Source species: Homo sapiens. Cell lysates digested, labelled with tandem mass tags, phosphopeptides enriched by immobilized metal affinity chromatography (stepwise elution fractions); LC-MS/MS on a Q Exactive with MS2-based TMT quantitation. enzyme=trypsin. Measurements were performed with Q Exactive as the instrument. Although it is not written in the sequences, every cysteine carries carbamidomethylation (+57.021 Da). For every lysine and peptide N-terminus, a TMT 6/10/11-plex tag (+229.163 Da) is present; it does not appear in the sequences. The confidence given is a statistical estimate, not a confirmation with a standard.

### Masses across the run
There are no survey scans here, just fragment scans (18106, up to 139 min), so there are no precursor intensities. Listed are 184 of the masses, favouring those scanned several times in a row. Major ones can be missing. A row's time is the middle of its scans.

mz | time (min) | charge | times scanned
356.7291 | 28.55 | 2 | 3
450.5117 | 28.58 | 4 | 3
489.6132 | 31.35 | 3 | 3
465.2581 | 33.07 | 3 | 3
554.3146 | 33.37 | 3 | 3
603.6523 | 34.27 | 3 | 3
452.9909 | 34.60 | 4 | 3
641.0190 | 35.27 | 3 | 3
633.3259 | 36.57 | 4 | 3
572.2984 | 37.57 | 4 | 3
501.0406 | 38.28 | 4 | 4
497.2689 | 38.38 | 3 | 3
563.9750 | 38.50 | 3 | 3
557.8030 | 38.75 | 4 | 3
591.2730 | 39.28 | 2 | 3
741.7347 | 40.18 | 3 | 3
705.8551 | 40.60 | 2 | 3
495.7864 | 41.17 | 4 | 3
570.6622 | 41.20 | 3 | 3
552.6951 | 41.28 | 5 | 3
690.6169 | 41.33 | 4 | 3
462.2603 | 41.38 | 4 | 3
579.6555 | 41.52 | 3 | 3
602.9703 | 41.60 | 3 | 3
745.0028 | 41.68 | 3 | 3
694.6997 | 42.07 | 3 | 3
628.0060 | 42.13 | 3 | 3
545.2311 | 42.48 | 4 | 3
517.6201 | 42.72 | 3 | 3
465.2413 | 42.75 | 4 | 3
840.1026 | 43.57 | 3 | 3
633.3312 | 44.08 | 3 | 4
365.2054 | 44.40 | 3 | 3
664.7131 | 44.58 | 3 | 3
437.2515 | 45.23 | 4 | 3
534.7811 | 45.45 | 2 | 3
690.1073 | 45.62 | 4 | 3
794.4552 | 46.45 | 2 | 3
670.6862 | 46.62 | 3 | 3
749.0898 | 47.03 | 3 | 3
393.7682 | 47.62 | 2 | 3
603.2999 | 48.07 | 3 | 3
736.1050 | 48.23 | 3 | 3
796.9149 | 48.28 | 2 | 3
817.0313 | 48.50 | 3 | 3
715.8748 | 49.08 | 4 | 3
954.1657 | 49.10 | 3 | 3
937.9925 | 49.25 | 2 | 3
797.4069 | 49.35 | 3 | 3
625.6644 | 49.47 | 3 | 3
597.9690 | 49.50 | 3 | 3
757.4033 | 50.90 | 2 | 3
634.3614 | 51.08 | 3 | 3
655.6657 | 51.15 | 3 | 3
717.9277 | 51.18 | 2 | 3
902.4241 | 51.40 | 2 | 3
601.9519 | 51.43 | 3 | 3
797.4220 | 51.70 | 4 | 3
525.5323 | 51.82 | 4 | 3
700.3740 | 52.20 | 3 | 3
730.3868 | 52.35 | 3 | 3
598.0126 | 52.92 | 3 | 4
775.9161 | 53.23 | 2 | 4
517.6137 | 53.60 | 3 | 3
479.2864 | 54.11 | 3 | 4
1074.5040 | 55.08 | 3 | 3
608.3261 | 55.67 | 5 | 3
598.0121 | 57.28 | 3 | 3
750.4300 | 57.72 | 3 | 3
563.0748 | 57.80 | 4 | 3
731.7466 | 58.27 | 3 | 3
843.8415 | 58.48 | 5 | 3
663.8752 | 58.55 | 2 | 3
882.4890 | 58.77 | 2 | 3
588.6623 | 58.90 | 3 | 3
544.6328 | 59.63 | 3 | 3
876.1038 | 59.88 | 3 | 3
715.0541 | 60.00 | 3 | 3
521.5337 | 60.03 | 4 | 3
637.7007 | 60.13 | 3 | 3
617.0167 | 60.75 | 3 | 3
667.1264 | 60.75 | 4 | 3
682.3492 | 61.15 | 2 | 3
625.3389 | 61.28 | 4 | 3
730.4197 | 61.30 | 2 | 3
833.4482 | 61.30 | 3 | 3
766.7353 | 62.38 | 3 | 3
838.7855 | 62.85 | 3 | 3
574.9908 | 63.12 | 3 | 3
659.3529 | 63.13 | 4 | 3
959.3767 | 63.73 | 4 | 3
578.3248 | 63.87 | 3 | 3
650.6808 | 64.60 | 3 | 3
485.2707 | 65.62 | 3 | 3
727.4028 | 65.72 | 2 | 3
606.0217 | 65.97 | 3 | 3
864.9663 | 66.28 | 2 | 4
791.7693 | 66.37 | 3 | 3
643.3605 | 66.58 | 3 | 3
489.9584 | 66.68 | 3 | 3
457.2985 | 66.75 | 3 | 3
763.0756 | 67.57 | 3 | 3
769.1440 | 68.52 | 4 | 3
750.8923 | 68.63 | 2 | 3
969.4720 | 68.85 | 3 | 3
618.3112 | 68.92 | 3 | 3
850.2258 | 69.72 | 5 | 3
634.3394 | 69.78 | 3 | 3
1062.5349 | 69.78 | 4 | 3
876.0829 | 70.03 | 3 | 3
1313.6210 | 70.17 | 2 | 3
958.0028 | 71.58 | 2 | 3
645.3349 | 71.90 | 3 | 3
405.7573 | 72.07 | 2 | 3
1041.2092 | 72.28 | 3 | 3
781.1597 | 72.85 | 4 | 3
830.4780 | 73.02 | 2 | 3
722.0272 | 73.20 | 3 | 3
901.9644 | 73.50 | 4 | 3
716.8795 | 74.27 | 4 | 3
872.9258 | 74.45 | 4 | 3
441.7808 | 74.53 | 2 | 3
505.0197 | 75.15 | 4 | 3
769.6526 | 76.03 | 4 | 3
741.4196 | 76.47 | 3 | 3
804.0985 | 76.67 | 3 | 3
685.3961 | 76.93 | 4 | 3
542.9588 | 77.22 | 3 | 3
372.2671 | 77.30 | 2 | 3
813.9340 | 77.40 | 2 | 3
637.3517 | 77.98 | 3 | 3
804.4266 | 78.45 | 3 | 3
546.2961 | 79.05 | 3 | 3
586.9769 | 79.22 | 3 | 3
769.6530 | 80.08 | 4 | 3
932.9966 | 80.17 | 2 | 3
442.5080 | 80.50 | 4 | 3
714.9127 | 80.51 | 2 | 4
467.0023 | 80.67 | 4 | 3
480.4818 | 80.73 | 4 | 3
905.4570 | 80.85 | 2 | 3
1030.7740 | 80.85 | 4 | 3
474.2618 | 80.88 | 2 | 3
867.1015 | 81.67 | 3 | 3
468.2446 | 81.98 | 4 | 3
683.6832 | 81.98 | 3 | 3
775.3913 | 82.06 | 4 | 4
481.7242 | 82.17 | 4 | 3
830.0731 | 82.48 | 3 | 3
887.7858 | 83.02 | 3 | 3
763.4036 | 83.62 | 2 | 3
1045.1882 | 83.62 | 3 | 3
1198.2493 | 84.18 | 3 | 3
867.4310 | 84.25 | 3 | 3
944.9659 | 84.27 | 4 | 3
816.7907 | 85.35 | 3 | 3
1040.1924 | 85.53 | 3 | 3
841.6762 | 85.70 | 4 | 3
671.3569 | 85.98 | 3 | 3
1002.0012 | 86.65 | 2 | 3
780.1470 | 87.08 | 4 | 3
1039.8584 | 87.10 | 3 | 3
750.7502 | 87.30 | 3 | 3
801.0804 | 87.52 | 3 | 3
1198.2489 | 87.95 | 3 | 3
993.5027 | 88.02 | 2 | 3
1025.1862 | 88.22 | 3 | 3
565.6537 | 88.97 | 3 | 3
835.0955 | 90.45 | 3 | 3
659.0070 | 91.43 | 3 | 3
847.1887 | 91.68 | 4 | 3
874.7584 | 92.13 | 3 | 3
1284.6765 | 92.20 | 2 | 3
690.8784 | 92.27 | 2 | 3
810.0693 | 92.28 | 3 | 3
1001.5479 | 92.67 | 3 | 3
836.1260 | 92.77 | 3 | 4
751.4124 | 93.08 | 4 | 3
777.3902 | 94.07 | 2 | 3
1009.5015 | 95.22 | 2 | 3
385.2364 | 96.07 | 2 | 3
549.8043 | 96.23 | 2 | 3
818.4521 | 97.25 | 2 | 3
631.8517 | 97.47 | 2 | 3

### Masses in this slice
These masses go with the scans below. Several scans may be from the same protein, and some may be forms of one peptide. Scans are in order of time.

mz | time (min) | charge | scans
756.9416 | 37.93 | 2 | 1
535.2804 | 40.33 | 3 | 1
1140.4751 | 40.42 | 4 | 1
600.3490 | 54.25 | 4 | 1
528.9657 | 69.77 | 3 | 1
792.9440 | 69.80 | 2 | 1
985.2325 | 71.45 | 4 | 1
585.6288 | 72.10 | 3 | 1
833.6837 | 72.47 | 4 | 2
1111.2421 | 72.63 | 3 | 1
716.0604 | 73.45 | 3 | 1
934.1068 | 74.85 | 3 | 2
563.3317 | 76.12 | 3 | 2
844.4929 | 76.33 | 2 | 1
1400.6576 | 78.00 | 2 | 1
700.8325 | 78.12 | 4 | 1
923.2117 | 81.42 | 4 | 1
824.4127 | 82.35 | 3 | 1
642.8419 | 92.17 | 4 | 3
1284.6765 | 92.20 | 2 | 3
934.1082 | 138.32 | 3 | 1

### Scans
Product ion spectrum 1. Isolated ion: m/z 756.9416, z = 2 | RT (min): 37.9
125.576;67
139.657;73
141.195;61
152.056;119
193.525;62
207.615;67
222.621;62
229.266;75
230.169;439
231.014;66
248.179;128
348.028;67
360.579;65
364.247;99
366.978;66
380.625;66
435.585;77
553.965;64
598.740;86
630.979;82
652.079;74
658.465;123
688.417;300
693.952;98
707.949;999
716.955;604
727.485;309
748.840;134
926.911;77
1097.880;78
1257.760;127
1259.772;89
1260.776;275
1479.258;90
Match: AKS(+79.97)PSQK
Confidence in the match: probable, 90%
Other possibilities: none in contention
From: Core histone macro-H2A.1 (MACROH2A1, O75367)
Annotated peaks: 707.95 -> p-H3PO4^2+ | 230.17 -> tag ion | 727.49 -> b3-H3PO4 | 688.42 -> y4 | 658.47 -> b2

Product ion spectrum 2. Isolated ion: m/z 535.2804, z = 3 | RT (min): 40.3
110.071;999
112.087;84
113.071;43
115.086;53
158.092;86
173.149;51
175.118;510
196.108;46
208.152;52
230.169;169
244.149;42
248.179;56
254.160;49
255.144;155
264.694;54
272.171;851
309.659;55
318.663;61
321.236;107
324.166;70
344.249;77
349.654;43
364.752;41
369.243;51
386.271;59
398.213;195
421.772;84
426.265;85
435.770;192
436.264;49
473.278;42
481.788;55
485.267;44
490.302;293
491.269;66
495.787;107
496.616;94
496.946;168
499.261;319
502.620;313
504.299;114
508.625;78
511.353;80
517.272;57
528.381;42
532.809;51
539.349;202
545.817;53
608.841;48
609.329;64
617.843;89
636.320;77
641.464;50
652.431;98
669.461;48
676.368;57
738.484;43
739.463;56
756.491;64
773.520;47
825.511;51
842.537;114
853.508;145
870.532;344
Match: RGLLSNHTGS(+79.97)PR
Confidence in the match: secure, 98%
Other possibilities: none in contention
From: Chromatin assembly factor 1 subunit A (CHAF1A, Q13111)
Annotated peaks: 110.07 -> immonium H | 272.17 -> y2 | 175.12 -> y1 | 870.53 -> b6 | 499.26 -> y5-H3PO4 | 502.62 -> p-H3PO4^3+ | 539.35 -> b3-NH3 | 398.21 -> y4-H3PO4 | 435.77 -> b6^2+ | 230.17 -> tag ion | 255.14 -> y2-NH3 | 853.51 -> b6-NH3 | 842.54 -> a6 | 504.30 -> b7^2+ | 495.79 -> b7-NH3^2+ | 652.43 -> b4-NH3 | 617.84 -> b10-H3PO4^2+ | 158.09 -> y1-NH3 | 426.27 -> b2-NH3 | 112.09 -> immonium R-NH3 | 636.32 -> y6-H3PO4 | 756.49 -> b5 | 318.66 -> y6-H3PO4^2+ | 386.27 -> b1 | 739.46 -> b5-NH3 | 545.82 -> b8-H2O^2+ | 641.46 -> a4 | 254.16 -> y2-H2O | 669.46 -> b4 | 738.48 -> b5-H2O | 528.38 -> a3

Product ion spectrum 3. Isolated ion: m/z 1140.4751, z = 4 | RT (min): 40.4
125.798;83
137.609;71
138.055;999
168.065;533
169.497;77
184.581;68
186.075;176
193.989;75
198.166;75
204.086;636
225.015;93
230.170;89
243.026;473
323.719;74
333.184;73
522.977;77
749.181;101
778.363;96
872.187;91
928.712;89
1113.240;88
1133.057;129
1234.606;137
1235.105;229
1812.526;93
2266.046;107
Match: unassigned

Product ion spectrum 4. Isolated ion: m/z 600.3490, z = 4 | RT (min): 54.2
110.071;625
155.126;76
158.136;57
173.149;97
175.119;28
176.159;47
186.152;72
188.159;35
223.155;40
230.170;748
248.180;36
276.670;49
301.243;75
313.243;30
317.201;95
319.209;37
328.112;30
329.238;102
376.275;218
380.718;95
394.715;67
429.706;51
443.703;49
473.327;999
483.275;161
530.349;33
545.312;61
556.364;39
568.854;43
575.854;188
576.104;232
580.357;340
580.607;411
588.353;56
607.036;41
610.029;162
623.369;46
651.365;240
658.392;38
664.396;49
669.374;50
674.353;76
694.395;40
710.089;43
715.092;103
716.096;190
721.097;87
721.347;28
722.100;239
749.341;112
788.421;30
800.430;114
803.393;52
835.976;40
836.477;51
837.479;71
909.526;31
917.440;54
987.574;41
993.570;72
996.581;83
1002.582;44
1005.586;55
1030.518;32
Match: VSEEENLKKT(+79.97)PK
Confidence in the match: secure, 99%
Other possibilities: none in contention
From: RRP15-like protein (RRP15, Q9Y3B9)
Annotated peaks: 473.33 -> y2 | 230.17 -> tag ion | 576.10 -> p-H3PO4^4+ M+1 | 376.28 -> y1 | 575.85 -> p-H3PO4^4+ | 329.24 -> b1 | 674.35 -> b4 | 301.24 -> a1 | 545.31 -> b3 | 917.44 -> b6 | 803.39 -> b5 | 694.40 -> b8^2+ | 556.36 -> y3-H3PO4 | 1030.52 -> b7

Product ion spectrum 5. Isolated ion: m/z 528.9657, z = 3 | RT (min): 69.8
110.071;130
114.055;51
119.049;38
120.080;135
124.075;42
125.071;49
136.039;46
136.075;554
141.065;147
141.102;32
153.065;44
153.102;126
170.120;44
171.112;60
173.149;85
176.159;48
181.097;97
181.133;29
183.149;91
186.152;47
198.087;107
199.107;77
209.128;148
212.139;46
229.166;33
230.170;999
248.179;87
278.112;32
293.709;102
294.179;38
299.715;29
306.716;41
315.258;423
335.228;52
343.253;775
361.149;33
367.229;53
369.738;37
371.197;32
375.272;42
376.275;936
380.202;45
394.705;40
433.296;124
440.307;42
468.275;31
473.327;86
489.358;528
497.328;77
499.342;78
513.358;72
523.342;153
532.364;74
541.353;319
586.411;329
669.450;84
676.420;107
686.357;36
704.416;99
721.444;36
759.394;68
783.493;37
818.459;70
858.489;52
Match: IPTYNT(+79.97)PLK
Confidence in the match: secure, 99%
Other possibilities: none in contention
From: Kinesin-like protein KIF23 (KIF23, Q02241)
Annotated peaks: 230.17 -> tag ion | 376.28 -> y1 | 343.25 -> b1 | 136.08 -> immonium Y | 489.36 -> y2 | 315.26 -> a1 | 586.41 -> y3 | 541.35 -> b3 | 523.34 -> b3-H2O | 676.42 -> a4 | 293.71 -> y3^2+ | 704.42 -> b4 | 181.10 -> int(PT-H2O) | 669.45 -> y4-H3PO4 | 199.11 -> int(PT) | 513.36 -> a3 | 818.46 -> b5 | 171.11 -> int(PT-CO) | 335.23 -> y4-H3PO4^2+ | 440.31 -> b2 | 783.49 -> y5-H3PO4 | 278.11 -> int(YN)

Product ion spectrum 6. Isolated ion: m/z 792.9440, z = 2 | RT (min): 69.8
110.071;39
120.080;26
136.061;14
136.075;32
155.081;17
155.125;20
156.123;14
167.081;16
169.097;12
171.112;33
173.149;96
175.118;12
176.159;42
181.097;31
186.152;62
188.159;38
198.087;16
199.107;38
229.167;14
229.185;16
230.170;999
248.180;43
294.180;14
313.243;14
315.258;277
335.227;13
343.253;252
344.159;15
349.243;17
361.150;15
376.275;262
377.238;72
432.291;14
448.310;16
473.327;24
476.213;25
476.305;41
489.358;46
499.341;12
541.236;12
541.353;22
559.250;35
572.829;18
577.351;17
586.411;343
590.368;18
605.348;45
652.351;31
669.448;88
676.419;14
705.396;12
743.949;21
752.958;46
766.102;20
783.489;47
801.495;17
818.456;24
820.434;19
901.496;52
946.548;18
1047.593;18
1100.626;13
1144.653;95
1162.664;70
The same neutral mass as scan 5, at another charge and at about the same time. Recurring here: scan 5's b1, b3, b5, y1, y2 and y3.
Match: IPTYNT(+79.97)PLK
Confidence in the match: secure, 99%
Other possibilities: none in contention
From: Kinesin-like protein KIF23 (KIF23, Q02241)
Annotated peaks: 230.17 -> tag ion | 586.41 -> y3 | 315.26 -> a1 | 376.28 -> y1 | 343.25 -> b1 | 1144.65 -> y8-H3PO4 | 669.45 -> y4-H3PO4 | 901.50 -> b6-H3PO4 | 783.49 -> y5-H3PO4 | 489.36 -> y2 | 199.11 -> int(PT) | 171.11 -> int(PT-CO) | 136.08 -> immonium Y | 181.10 -> int(PT-H2O) | 476.21 -> int(PTYN) | 818.46 -> b5 | 541.35 -> b3 | 743.95 -> p-H3PO4^2+ | 946.55 -> y6-H3PO4 | 1047.59 -> y7-H3PO4 | 572.83 -> y8-H3PO4^2+ | 335.23 -> y4-H3PO4^2+

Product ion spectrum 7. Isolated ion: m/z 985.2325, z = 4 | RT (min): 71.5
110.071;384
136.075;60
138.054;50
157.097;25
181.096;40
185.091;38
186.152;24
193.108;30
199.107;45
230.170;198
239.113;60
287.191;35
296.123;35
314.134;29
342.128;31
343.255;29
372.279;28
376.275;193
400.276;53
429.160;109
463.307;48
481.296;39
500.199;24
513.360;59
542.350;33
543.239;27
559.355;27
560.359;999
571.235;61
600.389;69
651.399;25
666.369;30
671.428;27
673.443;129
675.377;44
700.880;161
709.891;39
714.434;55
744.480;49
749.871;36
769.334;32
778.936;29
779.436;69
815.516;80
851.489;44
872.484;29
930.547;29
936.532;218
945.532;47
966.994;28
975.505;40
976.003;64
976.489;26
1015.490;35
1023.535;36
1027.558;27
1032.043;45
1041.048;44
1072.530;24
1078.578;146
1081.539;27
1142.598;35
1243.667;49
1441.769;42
Match: GLLSNHTGS(+79.97)PRSPSTTYLHT(+79.97)PTPSEDAAIPSK
Confidence in the match: outside chance, 30%
Other possibilities: GLLSNHTGSPRS(+79.97)PSTTYLHT(+79.97)PTPSEDAAIPSK - outside chance, 20%; GLLSNHTGS(+79.97)PRS(+79.97)PSTTYLHTPTPSEDAAIPSK - outside chance, 15%; GLLSNHT(+79.97)GSPRSPSTTYLHT(+79.97)PTPSEDAAIPSK - outside chance, 5%; anything else - outside chance, 30%
The peaks do not settle the modification site.
From: Chromatin assembly factor 1 subunit A (CHAF1A, Q13111), if the peptide is right
Annotated peaks under the best match: 560.36 -> y3 | 110.07 -> immonium H | 230.17 -> tag ion | 376.28 -> y1 | 1078.58 -> b9-H3PO4 | 673.44 -> y4 | 429.16 -> int(PSED) | 815.52 -> y6 | 600.39 -> b4 | 571.24 -> int(PSEDAA) | 136.08 -> immonium Y | 239.11 -> int(HT) | 513.36 -> b3 | 714.43 -> b5 | 400.28 -> b2 | 1243.67 -> y10 | 744.48 -> y5 | 463.31 -> y2 | 199.11 -> int(PT) | 1041.05 -> b18-H3PO4^2+ | 851.49 -> b6 | 1441.77 -> y12 | 181.10 -> int(PT-H2O) | 709.89 -> b12-H3PO4^2+ | 185.09 -> int(SP) | 749.87 -> b12-H2O^2+ | 287.19 -> b1 | 296.12 -> int(PSE-H2O) | 542.35 -> y3-H2O | 666.37 -> b11-H3PO4^2+ | 314.13 -> int(PSE) | 930.55 -> y7 | 372.28 -> a2 | 157.10 -> int(SP-CO) | 500.20 -> int(PSEDA)

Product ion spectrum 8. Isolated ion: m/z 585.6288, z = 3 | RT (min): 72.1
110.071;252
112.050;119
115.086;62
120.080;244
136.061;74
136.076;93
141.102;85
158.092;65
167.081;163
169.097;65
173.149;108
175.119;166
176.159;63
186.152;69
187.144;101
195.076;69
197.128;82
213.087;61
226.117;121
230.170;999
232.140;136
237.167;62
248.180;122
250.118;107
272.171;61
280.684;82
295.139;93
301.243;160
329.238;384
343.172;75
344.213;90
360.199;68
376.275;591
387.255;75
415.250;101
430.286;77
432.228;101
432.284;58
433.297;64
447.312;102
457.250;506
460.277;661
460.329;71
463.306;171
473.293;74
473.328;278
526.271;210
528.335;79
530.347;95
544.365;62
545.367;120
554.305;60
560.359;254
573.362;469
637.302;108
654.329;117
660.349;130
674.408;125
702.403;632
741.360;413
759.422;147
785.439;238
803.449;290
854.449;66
Match: VMLETLSQS(+79.97)PQGR
Confidence in the match: secure, 98%
Other possibilities: none in contention
From: Poly(rC)-binding protein 1 (PCBP1, Q15365)
Annotated peaks: 230.17 -> tag ion | 460.28 -> b2 | 702.40 -> b4 | 457.25 -> y4 | 573.36 -> b3 | 741.36 -> y7-H3PO4 | 329.24 -> b1 | 803.45 -> b5 | 785.44 -> b5-H2O | 526.27 -> y5-H3PO4 | 175.12 -> y1 | 301.24 -> a1 | 232.14 -> y2 | 674.41 -> a4 | 226.12 -> int(PQ) | 545.37 -> a3 | 654.33 -> y6-H3PO4 | 343.17 -> y3-NH3 | 360.20 -> y3 | 854.45 -> y8-H3PO4 | 158.09 -> y1-NH3 | 432.28 -> a2

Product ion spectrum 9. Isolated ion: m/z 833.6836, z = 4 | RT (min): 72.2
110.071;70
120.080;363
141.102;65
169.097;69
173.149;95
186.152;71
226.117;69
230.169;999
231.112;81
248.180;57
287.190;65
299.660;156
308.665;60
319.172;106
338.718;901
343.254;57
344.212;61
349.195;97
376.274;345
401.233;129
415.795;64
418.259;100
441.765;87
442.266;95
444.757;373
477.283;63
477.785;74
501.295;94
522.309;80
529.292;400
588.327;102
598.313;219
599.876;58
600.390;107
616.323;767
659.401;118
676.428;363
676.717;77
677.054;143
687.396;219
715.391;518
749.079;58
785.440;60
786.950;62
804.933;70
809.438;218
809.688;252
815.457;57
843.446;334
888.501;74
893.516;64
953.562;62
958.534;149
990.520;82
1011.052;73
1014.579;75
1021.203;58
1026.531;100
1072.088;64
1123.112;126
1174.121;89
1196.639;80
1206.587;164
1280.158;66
Match: GGGQSVQFTDIET(+79.97)LKQESPN(+0.98)GSRK
Confidence in the match: probable, 90%
Other possibilities: none in contention
From: Kinesin-like protein KIF23 (KIF23, Q02241)
Annotated peaks: 230.17 -> tag ion | 338.72 -> y4^2+ | 616.32 -> b5 | 715.39 -> b6 | 529.29 -> b4 | 444.76 -> y6^2+ | 120.08 -> immonium F | 676.43 -> y4 | 376.27 -> y1 | 843.45 -> b7 | 598.31 -> b5-H2O | 687.40 -> a6 | 1206.59 -> b10 | 401.23 -> b3 | 659.40 -> y4-NH3 | 588.33 -> a5 | 501.30 -> a4 | 990.52 -> b8 | 1014.58 -> y14-H3PO4^2+ | 888.50 -> y6 | 287.19 -> b1 | 893.52 -> y12-H3PO4^2+ | 1072.09 -> y15-H3PO4^2+ | 344.21 -> b2 | 815.46 -> a7

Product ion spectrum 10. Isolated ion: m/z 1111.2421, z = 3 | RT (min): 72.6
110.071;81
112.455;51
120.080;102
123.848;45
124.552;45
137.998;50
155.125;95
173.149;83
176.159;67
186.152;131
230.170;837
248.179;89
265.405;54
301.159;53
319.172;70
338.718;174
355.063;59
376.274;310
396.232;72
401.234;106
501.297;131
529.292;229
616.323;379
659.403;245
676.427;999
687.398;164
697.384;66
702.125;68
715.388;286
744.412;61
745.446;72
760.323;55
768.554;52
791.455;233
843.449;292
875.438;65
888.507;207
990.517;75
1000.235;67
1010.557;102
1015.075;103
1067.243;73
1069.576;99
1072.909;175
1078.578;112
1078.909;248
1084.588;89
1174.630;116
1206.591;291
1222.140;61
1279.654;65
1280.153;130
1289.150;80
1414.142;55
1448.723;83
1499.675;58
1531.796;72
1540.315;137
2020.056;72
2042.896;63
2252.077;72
The same neutral mass as scan 9, in a different charge state and at about the same time. A modification may sit on another residue here, which would move the fragments between the two sites. Shared peaks include scan 9's b6, b7, b8, b10, y1, y4, y4^2+ and y6.
Match: GGGQSVQFTDIETLKQES(+79.97)PN(+0.98)GSRK
Confidence in the match: probable, 90%
Other possibilities: none in contention
From: Kinesin-like protein KIF23 (KIF23, Q02241)
Annotated peaks: 676.43 -> y4 | 230.17 -> tag ion | 616.32 -> b5 | 376.27 -> y1 | 843.45 -> b7 | 1206.59 -> b10 | 715.39 -> b6 | 1078.91 -> p-H3PO4^3+ M+1 | 659.40 -> y4-NH3 | 791.46 -> y5 | 529.29 -> b4 | 888.51 -> y6 | 338.72 -> y4^2+ | 687.40 -> a6 | 501.30 -> a4 | 1280.15 -> b20-H3PO4^2+ M+1 | 1078.58 -> p-H3PO4^3+ | 401.23 -> b3 | 1010.56 -> b15^2+ | 120.08 -> immonium F | 1448.72 -> b12 | 990.52 -> b8 | 396.23 -> y5^2+ | 697.38 -> b6-H2O | 1279.65 -> b20-H3PO4^2+ | 1222.14 -> b19-H3PO4^2+ | 301.16 -> int(GSR)

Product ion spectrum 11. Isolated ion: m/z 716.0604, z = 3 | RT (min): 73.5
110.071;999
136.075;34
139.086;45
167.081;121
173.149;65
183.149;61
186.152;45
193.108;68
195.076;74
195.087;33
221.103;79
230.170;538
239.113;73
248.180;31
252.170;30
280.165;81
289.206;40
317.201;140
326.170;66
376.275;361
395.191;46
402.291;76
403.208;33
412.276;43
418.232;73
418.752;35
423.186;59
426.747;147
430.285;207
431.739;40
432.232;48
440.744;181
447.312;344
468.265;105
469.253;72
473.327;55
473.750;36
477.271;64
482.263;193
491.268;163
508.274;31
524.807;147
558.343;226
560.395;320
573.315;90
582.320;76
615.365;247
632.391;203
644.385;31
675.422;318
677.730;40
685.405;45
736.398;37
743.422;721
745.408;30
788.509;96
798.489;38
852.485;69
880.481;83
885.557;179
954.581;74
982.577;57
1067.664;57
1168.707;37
Match: SIQGQHTIS(+79.97)PLDLAK
Confidence in the match: secure, 98%
Other possibilities: none in contention
From: Poly(rC)-binding protein 1 (PCBP1, Q15365)
Annotated peaks: 110.07 -> immonium H | 743.42 -> b5 | 230.17 -> tag ion | 376.28 -> y1 | 447.31 -> y2 | 560.40 -> y3 | 675.42 -> y4 | 615.37 -> b4 | 558.34 -> b3 | 430.29 -> b2 | 482.26 -> b7-H2O^2+ | 440.74 -> b6^2+ | 885.56 -> y6 | 491.27 -> b7^2+ | 317.20 -> b1 | 788.51 -> y5 | 880.48 -> b6 | 221.10 -> int(HT-H2O) | 582.32 -> b9-H3PO4^2+ | 402.29 -> a2 | 954.58 -> y7-H3PO4 | 239.11 -> int(HT) | 852.49 -> a6 | 326.17 -> int(PLD) | 1067.66 -> y8-H3PO4 | 432.23 -> b6-NH3^2+ | 412.28 -> b2-H2O | 431.74 -> b6-H2O^2+ | 289.21 -> a1 | 1168.71 -> y9-H3PO4

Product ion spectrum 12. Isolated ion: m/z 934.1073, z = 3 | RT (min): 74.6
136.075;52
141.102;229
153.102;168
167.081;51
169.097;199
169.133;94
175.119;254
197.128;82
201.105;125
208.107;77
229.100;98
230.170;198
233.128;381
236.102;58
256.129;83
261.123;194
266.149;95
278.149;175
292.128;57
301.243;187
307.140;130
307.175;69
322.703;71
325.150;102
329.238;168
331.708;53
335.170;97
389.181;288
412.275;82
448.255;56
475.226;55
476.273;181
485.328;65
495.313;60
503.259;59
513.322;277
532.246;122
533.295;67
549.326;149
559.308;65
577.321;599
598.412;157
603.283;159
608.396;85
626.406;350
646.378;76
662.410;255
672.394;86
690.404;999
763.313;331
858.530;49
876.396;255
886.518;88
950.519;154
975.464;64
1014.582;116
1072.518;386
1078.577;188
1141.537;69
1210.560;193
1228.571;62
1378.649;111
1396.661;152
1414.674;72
Match: VM(+15.99)TIPYQPMPASS(+79.97)PVICAGGQDR
Confidence in the match: probable, 90%
Other possibilities: VM(+15.99)TIPYQPMPAS(+79.97)SPVICAGGQDR - outside chance, 5%
The peaks do not settle the modification site.
From: Poly(rC)-binding protein 1 (PCBP1, Q15365)
Annotated peaks under the best match: 690.40 -> b4 | 577.32 -> b3 | 1072.52 -> y10 | 233.13 -> int(PY-CO) | 626.41 -> b4-CH4SO | 763.31 -> y7 | 389.18 -> int(PYQ) | 513.32 -> b3-CH4SO | 876.40 -> y8 | 662.41 -> a4 | 175.12 -> y1 | 141.10 -> int(PA-CO) | 169.10 -> int(PA) | 230.17 -> tag ion | 261.12 -> int(PY) | 1078.58 -> b7 | 301.24 -> a1 | 476.27 -> b2 | 329.24 -> b1 | 603.28 -> y6 | 950.52 -> b6 | 1396.66 -> y14-H3PO4 | 549.33 -> a3 | 201.11 -> int(PM-CO) | 532.25 -> y5 | 1014.58 -> b7-CH4SO | 229.10 -> int(PM) | 169.13 -> int(PV-CO) | 886.52 -> b6-CH4SO | 672.39 -> b4-H2O | 256.13 -> int(PAS) | 412.28 -> b2-CH4SO | 197.13 -> int(PV) | 1141.54 -> y11-H3PO4 | 559.31 -> b3-H2O | 975.46 -> y9 | 1228.57 -> y12-H3PO4 | 292.13 -> int(YQ) | 475.23 -> y4 | 136.08 -> immonium Y

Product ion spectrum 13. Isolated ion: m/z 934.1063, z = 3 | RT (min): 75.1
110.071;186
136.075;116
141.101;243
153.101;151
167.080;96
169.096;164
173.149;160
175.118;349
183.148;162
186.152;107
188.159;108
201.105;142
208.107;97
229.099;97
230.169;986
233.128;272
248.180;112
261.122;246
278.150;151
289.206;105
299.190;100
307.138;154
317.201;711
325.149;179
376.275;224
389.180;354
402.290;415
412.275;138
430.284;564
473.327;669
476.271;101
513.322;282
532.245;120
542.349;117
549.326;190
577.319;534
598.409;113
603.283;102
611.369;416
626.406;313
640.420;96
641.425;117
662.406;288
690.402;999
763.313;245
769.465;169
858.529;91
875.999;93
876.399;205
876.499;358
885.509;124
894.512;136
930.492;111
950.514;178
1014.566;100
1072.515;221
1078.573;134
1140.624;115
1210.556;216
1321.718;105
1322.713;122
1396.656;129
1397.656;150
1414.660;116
The same precursor as scan 12. Shared peaks include scan 12's b6, b7, y1, y5, y6, y7, y8 and y10.
Match: VM(+15.99)TIPYQPMPASS(+79.97)PVICAGGQDR
Confidence in the match: probable, 85%
Other possibilities: VM(+15.99)TIPYQPMPAS(+79.97)SPVICAGGQDR - outside chance, 15%
The peaks do not settle the modification site.
From: Poly(rC)-binding protein 1 (PCBP1, Q15365)
Annotated peaks under the best match: 690.40 -> b4 | 230.17 -> tag ion | 577.32 -> b3 | 389.18 -> int(PYQ) | 175.12 -> y1 | 626.41 -> b4-CH4SO | 662.41 -> a4 | 513.32 -> b3-CH4SO | 763.31 -> y7 | 1072.52 -> y10 | 876.40 -> y8 | 549.33 -> a3 | 950.51 -> b6 | 1397.66 -> y14-H3PO4 M+1 | 412.28 -> b2-CH4SO | 1078.57 -> b7 | 1396.66 -> y14-H3PO4 | 532.25 -> y5 | 136.08 -> immonium Y | 603.28 -> y6 | 476.27 -> b2

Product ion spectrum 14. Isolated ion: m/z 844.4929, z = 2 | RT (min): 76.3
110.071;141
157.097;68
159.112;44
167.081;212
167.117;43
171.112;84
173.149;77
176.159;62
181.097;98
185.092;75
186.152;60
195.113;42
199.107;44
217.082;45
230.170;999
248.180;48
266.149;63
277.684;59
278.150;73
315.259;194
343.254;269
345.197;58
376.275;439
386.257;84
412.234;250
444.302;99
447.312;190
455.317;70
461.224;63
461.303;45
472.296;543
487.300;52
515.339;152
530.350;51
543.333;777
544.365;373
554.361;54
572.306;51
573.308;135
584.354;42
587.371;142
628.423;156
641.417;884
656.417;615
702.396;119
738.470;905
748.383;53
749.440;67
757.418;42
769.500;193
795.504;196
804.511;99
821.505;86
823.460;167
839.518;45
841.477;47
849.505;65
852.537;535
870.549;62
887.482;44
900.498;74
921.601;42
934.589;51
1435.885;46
Match: LEAIIT(+79.97)PPPAK
Confidence in the match: secure, 99%
Other possibilities: none in contention
From: Core histone macro-H2A.1 (MACROH2A1, O75367)
Annotated peaks: 230.17 -> tag ion | 738.47 -> y5 | 641.42 -> y4 | 543.33 -> b3 | 656.42 -> b4 | 472.30 -> b2 | 852.54 -> b6-H3PO4 | 376.28 -> y1 | 544.37 -> y3 | 343.25 -> b1 | 795.50 -> p-H3PO4^2+ | 315.26 -> a1 | 769.50 -> b5 | 447.31 -> y2 | 628.42 -> a4 | 515.34 -> a3 | 444.30 -> a2 | 821.51 -> y6-H3PO4 | 266.15 -> int(PPA) | 934.59 -> y7-H3PO4 | 167.12 -> int(PP-CO) | 195.11 -> int(PP)

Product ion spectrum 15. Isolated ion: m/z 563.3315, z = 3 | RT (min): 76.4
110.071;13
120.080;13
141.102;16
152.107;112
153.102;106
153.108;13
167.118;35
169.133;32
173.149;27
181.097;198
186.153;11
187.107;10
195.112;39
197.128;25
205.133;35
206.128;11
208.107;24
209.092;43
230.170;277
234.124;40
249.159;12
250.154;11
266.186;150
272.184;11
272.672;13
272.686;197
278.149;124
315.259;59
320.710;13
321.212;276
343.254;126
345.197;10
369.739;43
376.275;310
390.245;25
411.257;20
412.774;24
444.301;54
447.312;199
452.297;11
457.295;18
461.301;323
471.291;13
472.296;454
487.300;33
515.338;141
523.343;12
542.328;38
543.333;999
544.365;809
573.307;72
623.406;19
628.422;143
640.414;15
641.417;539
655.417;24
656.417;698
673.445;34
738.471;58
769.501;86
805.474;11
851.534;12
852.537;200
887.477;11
The same neutral mass as scan 14, at another charge and at about the same time. Shared peaks include scan 14's b3, b4, b5, y1, y2, y3, y4 and y5.
Match: LEAIIT(+79.97)PPPAK
Confidence in the match: secure, 99%
Other possibilities: none in contention
From: Core histone macro-H2A.1 (MACROH2A1, O75367)
Annotated peaks: 543.33 -> b3 | 544.37 -> y3 | 656.42 -> b4 | 641.42 -> y4 | 472.30 -> b2 | 376.28 -> y1 | 230.17 -> tag ion | 321.21 -> y4^2+ | 852.54 -> b6-H3PO4 | 447.31 -> y2 | 272.69 -> y3^2+ | 628.42 -> a4 | 515.34 -> a3 | 343.25 -> b1 | 769.50 -> b5 | 315.26 -> a1 | 738.47 -> y5 | 444.30 -> a2 | 369.74 -> y5^2+ | 195.11 -> int(PP) | 167.12 -> int(PP-CO) | 411.26 -> y6-H3PO4^2+ | 623.41 -> y4-H2O

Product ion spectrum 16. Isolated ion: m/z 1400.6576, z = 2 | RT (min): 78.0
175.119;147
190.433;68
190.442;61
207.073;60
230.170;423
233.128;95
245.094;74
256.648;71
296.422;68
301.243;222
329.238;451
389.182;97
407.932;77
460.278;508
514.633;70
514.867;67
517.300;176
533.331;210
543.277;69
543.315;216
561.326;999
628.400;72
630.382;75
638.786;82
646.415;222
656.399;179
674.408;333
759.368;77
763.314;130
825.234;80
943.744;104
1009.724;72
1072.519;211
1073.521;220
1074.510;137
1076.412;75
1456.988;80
The same neutral mass as scan 12, in a different charge state, but 3 min later. A modification may sit on another residue here, which would move the fragments between the two sites. Shared peaks include scan 12's b1, y1, y7 and y10.
Match: VMTIPYQPM(+15.99)PASS(+79.97)PVICAGGQDR
Confidence in the match: favoured, 65%
Other possibilities: VMTIPYQPM(+15.99)PAS(+79.97)SPVICAGGQDR - outside chance, 10%; VMTIPY(+79.97)QPM(+15.99)PASSPVICAGGQDR - outside chance, 10%
The peaks do not settle the modification site.
From: Poly(rC)-binding protein 1 (PCBP1, Q15365)
Annotated peaks under the best match: 561.33 -> b3 | 460.28 -> b2 | 329.24 -> b1 | 230.17 -> tag ion | 674.41 -> b4 | 301.24 -> a1 | 646.42 -> a4 | 1073.52 -> y10 M+1 | 543.32 -> b3-H2O | 1072.52 -> y10 | 533.33 -> a3 | 656.40 -> b4-H2O | 175.12 -> y1 | 763.31 -> y7 | 389.18 -> int(PYQ) | 245.09 -> int(PM(+15.99))

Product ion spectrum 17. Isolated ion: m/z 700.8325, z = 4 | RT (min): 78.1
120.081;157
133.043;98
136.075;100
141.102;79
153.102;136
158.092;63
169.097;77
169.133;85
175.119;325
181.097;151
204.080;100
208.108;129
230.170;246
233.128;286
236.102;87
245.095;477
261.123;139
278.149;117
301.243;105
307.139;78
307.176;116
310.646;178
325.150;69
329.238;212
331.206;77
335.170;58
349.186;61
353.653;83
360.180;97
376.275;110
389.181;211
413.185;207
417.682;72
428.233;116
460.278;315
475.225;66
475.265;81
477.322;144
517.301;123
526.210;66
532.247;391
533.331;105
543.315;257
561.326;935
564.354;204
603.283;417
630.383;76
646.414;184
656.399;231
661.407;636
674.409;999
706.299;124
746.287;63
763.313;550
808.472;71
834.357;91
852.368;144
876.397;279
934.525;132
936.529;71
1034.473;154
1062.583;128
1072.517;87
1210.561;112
The same neutral mass as scan 12, at another charge, but 4 min later. A modification may sit on another residue here, which would move the fragments between the two sites. Shared peaks include that scan's b1, y1, y4, y5, y6, y7, y8 and y10.
Match: VMTIPYQPM(+15.99)PASS(+79.97)PVICAGGQDR
Confidence in the match: favoured, 80%
Other possibilities: VMTIPYQPM(+15.99)PAS(+79.97)SPVICAGGQDR - outside chance, 20%
The peaks do not settle the modification site.
From: Poly(rC)-binding protein 1 (PCBP1, Q15365)
Annotated peaks under the best match: 674.41 -> b4 | 561.33 -> b3 | 763.31 -> y7 | 245.10 -> int(PM(+15.99)) | 603.28 -> y6 | 532.25 -> y5 | 175.12 -> y1 | 460.28 -> b2 | 233.13 -> int(PY-CO) | 876.40 -> y8 | 543.32 -> b3-H2O | 230.17 -> tag ion | 656.40 -> b4-H2O | 329.24 -> b1 | 389.18 -> int(PYQ) | 413.19 -> int(PM(+15.99)PA) | 646.41 -> a4 | 261.12 -> int(PY) | 934.53 -> b6 | 1062.58 -> b7 | 533.33 -> a3 | 301.24 -> a1 | 136.08 -> immonium Y | 133.04 -> immonium C(cam) | 1072.52 -> y10 | 141.10 -> int(PA-CO) | 169.10 -> int(PA) | 475.23 -> y4 | 746.29 -> y7-NH3 | 158.09 -> y1-NH3

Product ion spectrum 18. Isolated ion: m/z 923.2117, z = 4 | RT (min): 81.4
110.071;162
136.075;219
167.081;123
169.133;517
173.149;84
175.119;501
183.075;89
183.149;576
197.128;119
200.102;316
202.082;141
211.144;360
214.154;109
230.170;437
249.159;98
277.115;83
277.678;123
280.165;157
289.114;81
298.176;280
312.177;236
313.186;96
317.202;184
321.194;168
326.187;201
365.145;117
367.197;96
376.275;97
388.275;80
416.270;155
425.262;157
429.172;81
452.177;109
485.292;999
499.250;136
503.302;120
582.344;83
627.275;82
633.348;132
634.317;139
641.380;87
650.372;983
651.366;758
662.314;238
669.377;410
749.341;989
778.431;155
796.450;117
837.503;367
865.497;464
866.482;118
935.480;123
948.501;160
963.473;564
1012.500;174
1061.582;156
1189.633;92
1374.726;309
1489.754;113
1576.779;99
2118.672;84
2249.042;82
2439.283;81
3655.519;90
Match: SVS(+79.97)PSPVPLSSNYIAQISNGQQLM(+15.99)SQPQLHR with an M+1 precursor
Confidence in the match: uncertain, 45%
Other possibilities: SVSPS(+79.97)PVPLSSNYIAQISN(+0.98)GQQLM(+15.99)SQPQLHR - outside chance, 15%; SVSPS(+79.97)PVPLSSNYIAQISNGQQLM(+15.99)SQPQLHR with an M+1 precursor - outside chance, 15%; SVSPS(+79.97)PVPLSSN(+0.98)YIAQISNGQQLM(+15.99)SQPQLHR - outside chance, 5%; anything else - outside chance, 20%
From: Kinesin-like protein KIF23 (KIF23, Q02241)
Annotated peaks under the best match: 485.29 -> b3-H3PO4 | 749.34 -> b5-H2O | 650.37 -> y5 | 183.15 -> int(PL-CO) | 963.47 -> b7 | 169.13 -> int(PV-CO) | 175.12 -> y1 | 865.50 -> b7-H3PO4 | 230.17 -> tag ion | 669.38 -> b5-H3PO4 | 211.14 -> int(PL) | 200.10 -> int(AQ) | 1374.73 -> y12-CH4SO | 298.18 -> int(PLS) | 662.31 -> b4-H2O | 312.18 -> y2 | 136.08 -> immonium Y | 317.20 -> b1 | 1012.50 -> y8 | 110.07 -> immonium H | 948.50 -> y8-CH4SO | 280.17 -> int(PLS-H2O) | 425.26 -> y3 | 1061.58 -> y9-CH4SO | 778.43 -> y6 | 416.27 -> b2 | 202.08 -> int(SN) | 499.25 -> int(PLSSN) | 633.35 -> y5-NH3 | 935.48 -> a7 | 197.13 -> int(PV) | 365.15 -> int(SNY) | 452.18 -> int(SSNY) | 313.19 -> int(IAQ) | 582.34 -> b4-H3PO4 | 289.11 -> int(SSN) | 388.28 -> a2

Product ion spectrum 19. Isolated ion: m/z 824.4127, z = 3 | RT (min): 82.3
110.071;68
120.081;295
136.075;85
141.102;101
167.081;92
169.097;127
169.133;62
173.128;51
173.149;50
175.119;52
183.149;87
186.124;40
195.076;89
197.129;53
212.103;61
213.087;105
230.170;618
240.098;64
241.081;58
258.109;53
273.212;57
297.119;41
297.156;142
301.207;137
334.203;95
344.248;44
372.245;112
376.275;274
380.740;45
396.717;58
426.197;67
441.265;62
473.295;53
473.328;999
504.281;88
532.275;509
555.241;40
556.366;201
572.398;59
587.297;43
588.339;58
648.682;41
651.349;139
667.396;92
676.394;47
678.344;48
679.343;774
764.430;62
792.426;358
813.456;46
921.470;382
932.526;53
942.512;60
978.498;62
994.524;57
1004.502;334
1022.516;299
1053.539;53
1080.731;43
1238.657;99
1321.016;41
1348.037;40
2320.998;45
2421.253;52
Match: AACFLETLPAQEEQT(+79.97)PK
Confidence in the match: secure, 99%
Other possibilities: none in contention
From: Chromatin assembly factor 1 subunit A (CHAF1A, Q13111)
Annotated peaks: 473.33 -> y2 | 679.34 -> b4 | 230.17 -> tag ion | 532.28 -> b3 | 921.47 -> b6 | 792.43 -> b5 | 1004.50 -> b7-H2O | 1022.52 -> b7 | 120.08 -> immonium F | 376.28 -> y1 | 556.37 -> y3-H3PO4 | 297.16 -> int(PAQ) | 651.35 -> a4 | 301.21 -> b1 | 169.10 -> int(PA) | 372.25 -> b2 | 141.10 -> int(PA-CO) | 1238.66 -> y9-H3PO4 | 504.28 -> a3 | 426.20 -> int(PAQE) | 240.10 -> int(QE-H2O) | 764.43 -> a5 | 942.51 -> y6-H3PO4 | 994.52 -> a7 | 273.21 -> a1 | 258.11 -> int(QE) | 344.25 -> a2 | 555.24 -> int(PAQEE)

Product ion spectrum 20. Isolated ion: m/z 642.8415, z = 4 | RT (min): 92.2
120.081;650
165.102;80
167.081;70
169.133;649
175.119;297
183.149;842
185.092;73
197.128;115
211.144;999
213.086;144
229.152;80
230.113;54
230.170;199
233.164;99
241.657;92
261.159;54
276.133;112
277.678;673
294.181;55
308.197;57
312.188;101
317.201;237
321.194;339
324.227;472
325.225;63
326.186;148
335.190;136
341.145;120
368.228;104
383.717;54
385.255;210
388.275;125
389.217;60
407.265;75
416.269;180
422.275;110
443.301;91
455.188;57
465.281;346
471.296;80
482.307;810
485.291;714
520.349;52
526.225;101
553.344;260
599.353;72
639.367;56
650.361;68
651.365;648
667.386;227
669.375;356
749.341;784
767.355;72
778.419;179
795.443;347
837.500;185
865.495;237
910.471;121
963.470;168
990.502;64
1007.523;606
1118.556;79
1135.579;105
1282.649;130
Match: SVS(+79.97)PSPVPLLFQPDQNAPPIR
Confidence in the match: secure, 98%
Other possibilities: none in contention
From: a variant or close relative of Kinesin-like protein KIF23 (KIF23, Q02241)
Annotated peaks: 211.14 -> int(PL) | 183.15 -> int(PL-CO) | 482.31 -> y4 | 749.34 -> b5-H2O | 485.29 -> b3-H3PO4 | 120.08 -> immonium F | 169.13 -> int(PV-CO) | 1007.52 -> y9 | 324.23 -> int(PLL) | 669.38 -> b5-H3PO4 | 795.44 -> y7 | 465.28 -> y4-NH3 | 175.12 -> y1 | 553.34 -> y5 | 865.50 -> b7-H3PO4 | 317.20 -> b1 | 667.39 -> y6 | 385.26 -> y3 | 230.17 -> tag ion | 416.27 -> b2 | 778.42 -> y7-NH3 | 963.47 -> b7 | 213.09 -> int(PD) | 1282.65 -> y11 | 388.28 -> a2 | 910.47 -> y8 | 341.15 -> int(QPD) | 197.13 -> int(PV) | 276.13 -> int(FQ) | 1135.58 -> y10 | 368.23 -> y3-NH3 | 526.23 -> int(PDQNA) | 233.16 -> int(LF-CO) | 241.66 -> y4^2+ | 471.30 -> int(PLLF) | 1118.56 -> y10-NH3 | 407.27 -> int(PVPL) | 185.09 -> int(PS) | 599.35 -> int(PLLFQ) | 767.36 -> b5 | 167.08 -> int(PS-H2O) | 650.36 -> y6-NH3 | 990.50 -> y9-NH3 | 389.22 -> int(LFQ) | 308.20 -> int(PPI) | 455.19 -> int(PDQN) | 294.18 -> int(PVP) | 261.16 -> int(LF) | 520.35 -> int(PVPLL)

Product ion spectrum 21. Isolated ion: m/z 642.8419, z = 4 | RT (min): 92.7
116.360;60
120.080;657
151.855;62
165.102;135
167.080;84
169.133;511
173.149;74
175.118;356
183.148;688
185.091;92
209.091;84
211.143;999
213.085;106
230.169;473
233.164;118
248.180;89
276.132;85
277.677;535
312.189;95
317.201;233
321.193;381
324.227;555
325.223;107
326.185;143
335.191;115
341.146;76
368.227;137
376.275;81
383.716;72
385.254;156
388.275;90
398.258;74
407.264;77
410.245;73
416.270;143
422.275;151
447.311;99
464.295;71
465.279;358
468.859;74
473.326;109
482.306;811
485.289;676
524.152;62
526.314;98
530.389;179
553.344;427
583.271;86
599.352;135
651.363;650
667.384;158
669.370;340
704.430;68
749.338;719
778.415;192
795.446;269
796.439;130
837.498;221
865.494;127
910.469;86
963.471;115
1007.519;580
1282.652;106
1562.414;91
Same precursor as scan 20. The peaks in common include scan 20's y3, y4, y5, y6, y7, y8, y9 and y11.
Match: SVS(+79.97)PSPVPLLFQPDQNAPPIR
Confidence in the match: secure, 99%
Other possibilities: none in contention
From: a variant or close relative of Kinesin-like protein KIF23 (KIF23, Q02241)
Annotated peaks: 211.14 -> int(PL) | 482.31 -> y4 | 749.34 -> b5-H2O | 183.15 -> int(PL-CO) | 485.29 -> b3-H3PO4 | 120.08 -> immonium F | 1007.52 -> y9 | 324.23 -> int(PLL) | 230.17 -> tag ion | 553.34 -> y5 | 465.28 -> y4-NH3 | 175.12 -> y1 | 669.37 -> b5-H3PO4 | 795.45 -> y7 | 317.20 -> b1 | 778.42 -> y7-NH3 | 667.38 -> y6 | 385.25 -> y3 | 416.27 -> b2 | 368.23 -> y3-NH3 | 599.35 -> int(PLLFQ) | 865.49 -> b7-H3PO4 | 963.47 -> b7 | 213.09 -> int(PD) | 1282.65 -> y11 | 185.09 -> int(PS) | 388.28 -> a2 | 583.27 -> b3 | 910.47 -> y8 | 276.13 -> int(FQ) | 167.08 -> int(PS-H2O) | 407.26 -> int(PVPL) | 341.15 -> int(QPD) | 398.26 -> b2-H2O | 464.30 -> y4-H2O

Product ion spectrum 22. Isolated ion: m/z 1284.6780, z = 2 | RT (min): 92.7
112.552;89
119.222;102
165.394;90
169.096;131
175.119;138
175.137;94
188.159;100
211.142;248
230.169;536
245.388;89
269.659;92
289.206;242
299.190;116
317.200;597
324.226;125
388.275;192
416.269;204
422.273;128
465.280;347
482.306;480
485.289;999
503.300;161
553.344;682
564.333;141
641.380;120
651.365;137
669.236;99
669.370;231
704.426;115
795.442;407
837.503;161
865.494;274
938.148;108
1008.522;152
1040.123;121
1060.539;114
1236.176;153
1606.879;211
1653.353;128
The same neutral mass as scan 21, at another charge and at about the same time. A modification may sit on another residue here, which would move the fragments between the two sites. Recurring here: that scan's b1, b2, y1, y4, y5 and y7.
Match: SVSPS(+79.97)PVPLLFQPDQNAPPIR
Confidence in the match: probable, 85%
Other possibilities: SVS(+79.97)PSPVPLLFQPDQNAPPIR - outside chance, 10%
The peaks do not settle the modification site.
From: a variant or close relative of Kinesin-like protein KIF23 (KIF23, Q02241)
Annotated peaks under the best match: 485.29 -> b3-H2O | 553.34 -> y5 | 317.20 -> b1 | 230.17 -> tag ion | 482.31 -> y4 | 795.44 -> y7 | 465.28 -> y4-NH3 | 865.49 -> b7-H3PO4 | 211.14 -> int(PL) | 289.21 -> a1 | 669.37 -> b5-H3PO4 | 416.27 -> b2 | 388.28 -> a2 | 503.30 -> b3 | 175.12 -> y1 | 169.10 -> int(AP) | 324.23 -> int(PLL)

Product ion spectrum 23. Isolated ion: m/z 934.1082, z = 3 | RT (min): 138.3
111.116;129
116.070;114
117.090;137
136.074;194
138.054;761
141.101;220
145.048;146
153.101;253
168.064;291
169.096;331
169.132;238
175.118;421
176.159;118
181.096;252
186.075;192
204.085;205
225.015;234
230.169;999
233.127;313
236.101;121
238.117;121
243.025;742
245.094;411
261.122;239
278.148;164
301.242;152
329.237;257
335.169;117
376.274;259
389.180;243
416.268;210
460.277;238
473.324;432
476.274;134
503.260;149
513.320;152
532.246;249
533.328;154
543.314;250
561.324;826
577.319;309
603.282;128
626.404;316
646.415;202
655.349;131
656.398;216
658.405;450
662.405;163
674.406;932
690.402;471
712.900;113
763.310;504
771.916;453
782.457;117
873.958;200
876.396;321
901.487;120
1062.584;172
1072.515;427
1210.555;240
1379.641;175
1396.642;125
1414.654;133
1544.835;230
Same precursor as scan 12, but 64 min later. A modification may sit on another residue here, which would move the fragments between the two sites. Shared peaks include that scan's b1, y1, y5, y6, y7, y8 and y10.
Match: VMTIPYQPM(+15.99)PASS(+79.97)PVICAGGQDR
Confidence in the match: favoured, 80%
Other possibilities: VMTIPYQPM(+15.99)PAS(+79.97)SPVICAGGQDR - outside chance, 15%
The peaks do not settle the modification site.
From: Poly(rC)-binding protein 1 (PCBP1, Q15365)
Annotated peaks under the best match: 230.17 -> tag ion | 674.41 -> b4 | 561.32 -> b3 | 763.31 -> y7 | 1072.52 -> y10 | 175.12 -> y1 | 876.40 -> y8 | 329.24 -> b1 | 543.31 -> b3-H2O | 532.25 -> y5 | 389.18 -> int(PYQ) | 460.28 -> b2 | 656.40 -> b4-H2O | 646.42 -> a4 | 136.07 -> immonium Y | 1062.58 -> b7 | 533.33 -> a3 | 301.24 -> a1 | 603.28 -> y6 | 238.12 -> y4^2+

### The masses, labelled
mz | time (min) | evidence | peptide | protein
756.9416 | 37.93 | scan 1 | AKS(+79.97)PSQK | MACROH2A1
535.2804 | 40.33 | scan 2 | RGLLSNHTGS(+79.97)PR | CHAF1A
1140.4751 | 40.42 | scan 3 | unknown | -
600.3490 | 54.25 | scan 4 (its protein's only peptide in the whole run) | VSEEENLKKT(+79.97)PK | RRP15 (rests on one peptide)
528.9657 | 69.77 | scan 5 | IPTYNT(+79.97)PLK | KIF23
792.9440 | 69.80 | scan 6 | IPTYNT(+79.97)PLK | KIF23
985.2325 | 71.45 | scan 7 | GLLSNHTGS(+79.97)PRSPSTTYLHT(+79.97)PTPSEDAAIPSK (only a guess) | CHAF1A, if the peptide is right
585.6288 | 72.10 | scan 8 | VMLETLSQS(+79.97)PQGR | PCBP1
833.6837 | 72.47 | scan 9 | GGGQSVQFTDIET(+79.97)LKQESPN(+0.98)GSRK | KIF23
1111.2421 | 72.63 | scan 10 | GGGQSVQFTDIETLKQES(+79.97)PN(+0.98)GSRK | KIF23
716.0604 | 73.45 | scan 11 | SIQGQHTIS(+79.97)PLDLAK | PCBP1
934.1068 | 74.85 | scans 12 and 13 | VM(+15.99)TIPYQPMPASS(+79.97)PVICAGGQDR (site uncertain) | PCBP1
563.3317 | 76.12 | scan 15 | LEAIIT(+79.97)PPPAK | MACROH2A1
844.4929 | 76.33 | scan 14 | LEAIIT(+79.97)PPPAK | MACROH2A1
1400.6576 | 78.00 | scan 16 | VMTIPYQPM(+15.99)PASS(+79.97)PVICAGGQDR (site uncertain) | PCBP1
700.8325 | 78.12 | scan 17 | VMTIPYQPM(+15.99)PASS(+79.97)PVICAGGQDR (site uncertain) | PCBP1
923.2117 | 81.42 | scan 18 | SVS(+79.97)PSPVPLSSNYIAQISNGQQLM(+15.99)SQPQLHR with an M+1 precursor (modification uncertain) | KIF23
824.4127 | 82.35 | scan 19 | AACFLETLPAQEEQT(+79.97)PK | CHAF1A
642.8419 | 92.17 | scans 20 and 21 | SVS(+79.97)PSPVPLLFQPDQNAPPIR | a variant or close relative of KIF23
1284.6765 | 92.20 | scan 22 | SVSPS(+79.97)PVPLLFQPDQNAPPIR (site uncertain) | a variant or close relative of KIF23
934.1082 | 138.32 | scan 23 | VMTIPYQPM(+15.99)PASS(+79.97)PVICAGGQDR (site uncertain) | PCBP1

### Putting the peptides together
- Scans 1, 14 and 15: 2 peptides of Core histone macro-H2A.1 (MACROH2A1, O75367). These scans cover residues 124-134 and 136-142 of its 369 residues.
- Scans 2 and 19: 2 peptides of Chromatin assembly factor 1 subunit A (CHAF1A, Q13111). These scans cover residues 708-724 and 763-774 of its 956 residues. Scan 7 may belong here too.
- Scans 5, 6, 9, 10, 18, 20, 21 and 22: 4 peptides of Kinesin-like protein KIF23 (KIF23, Q02241) or of its close relatives.
- Scans 8, 11, 12, 13, 16, 17 and 23: 3 peptides of Poly(rC)-binding protein 1 (PCBP1, Q15365). These scans cover residues 165-200 and 223-237 of its 356 residues.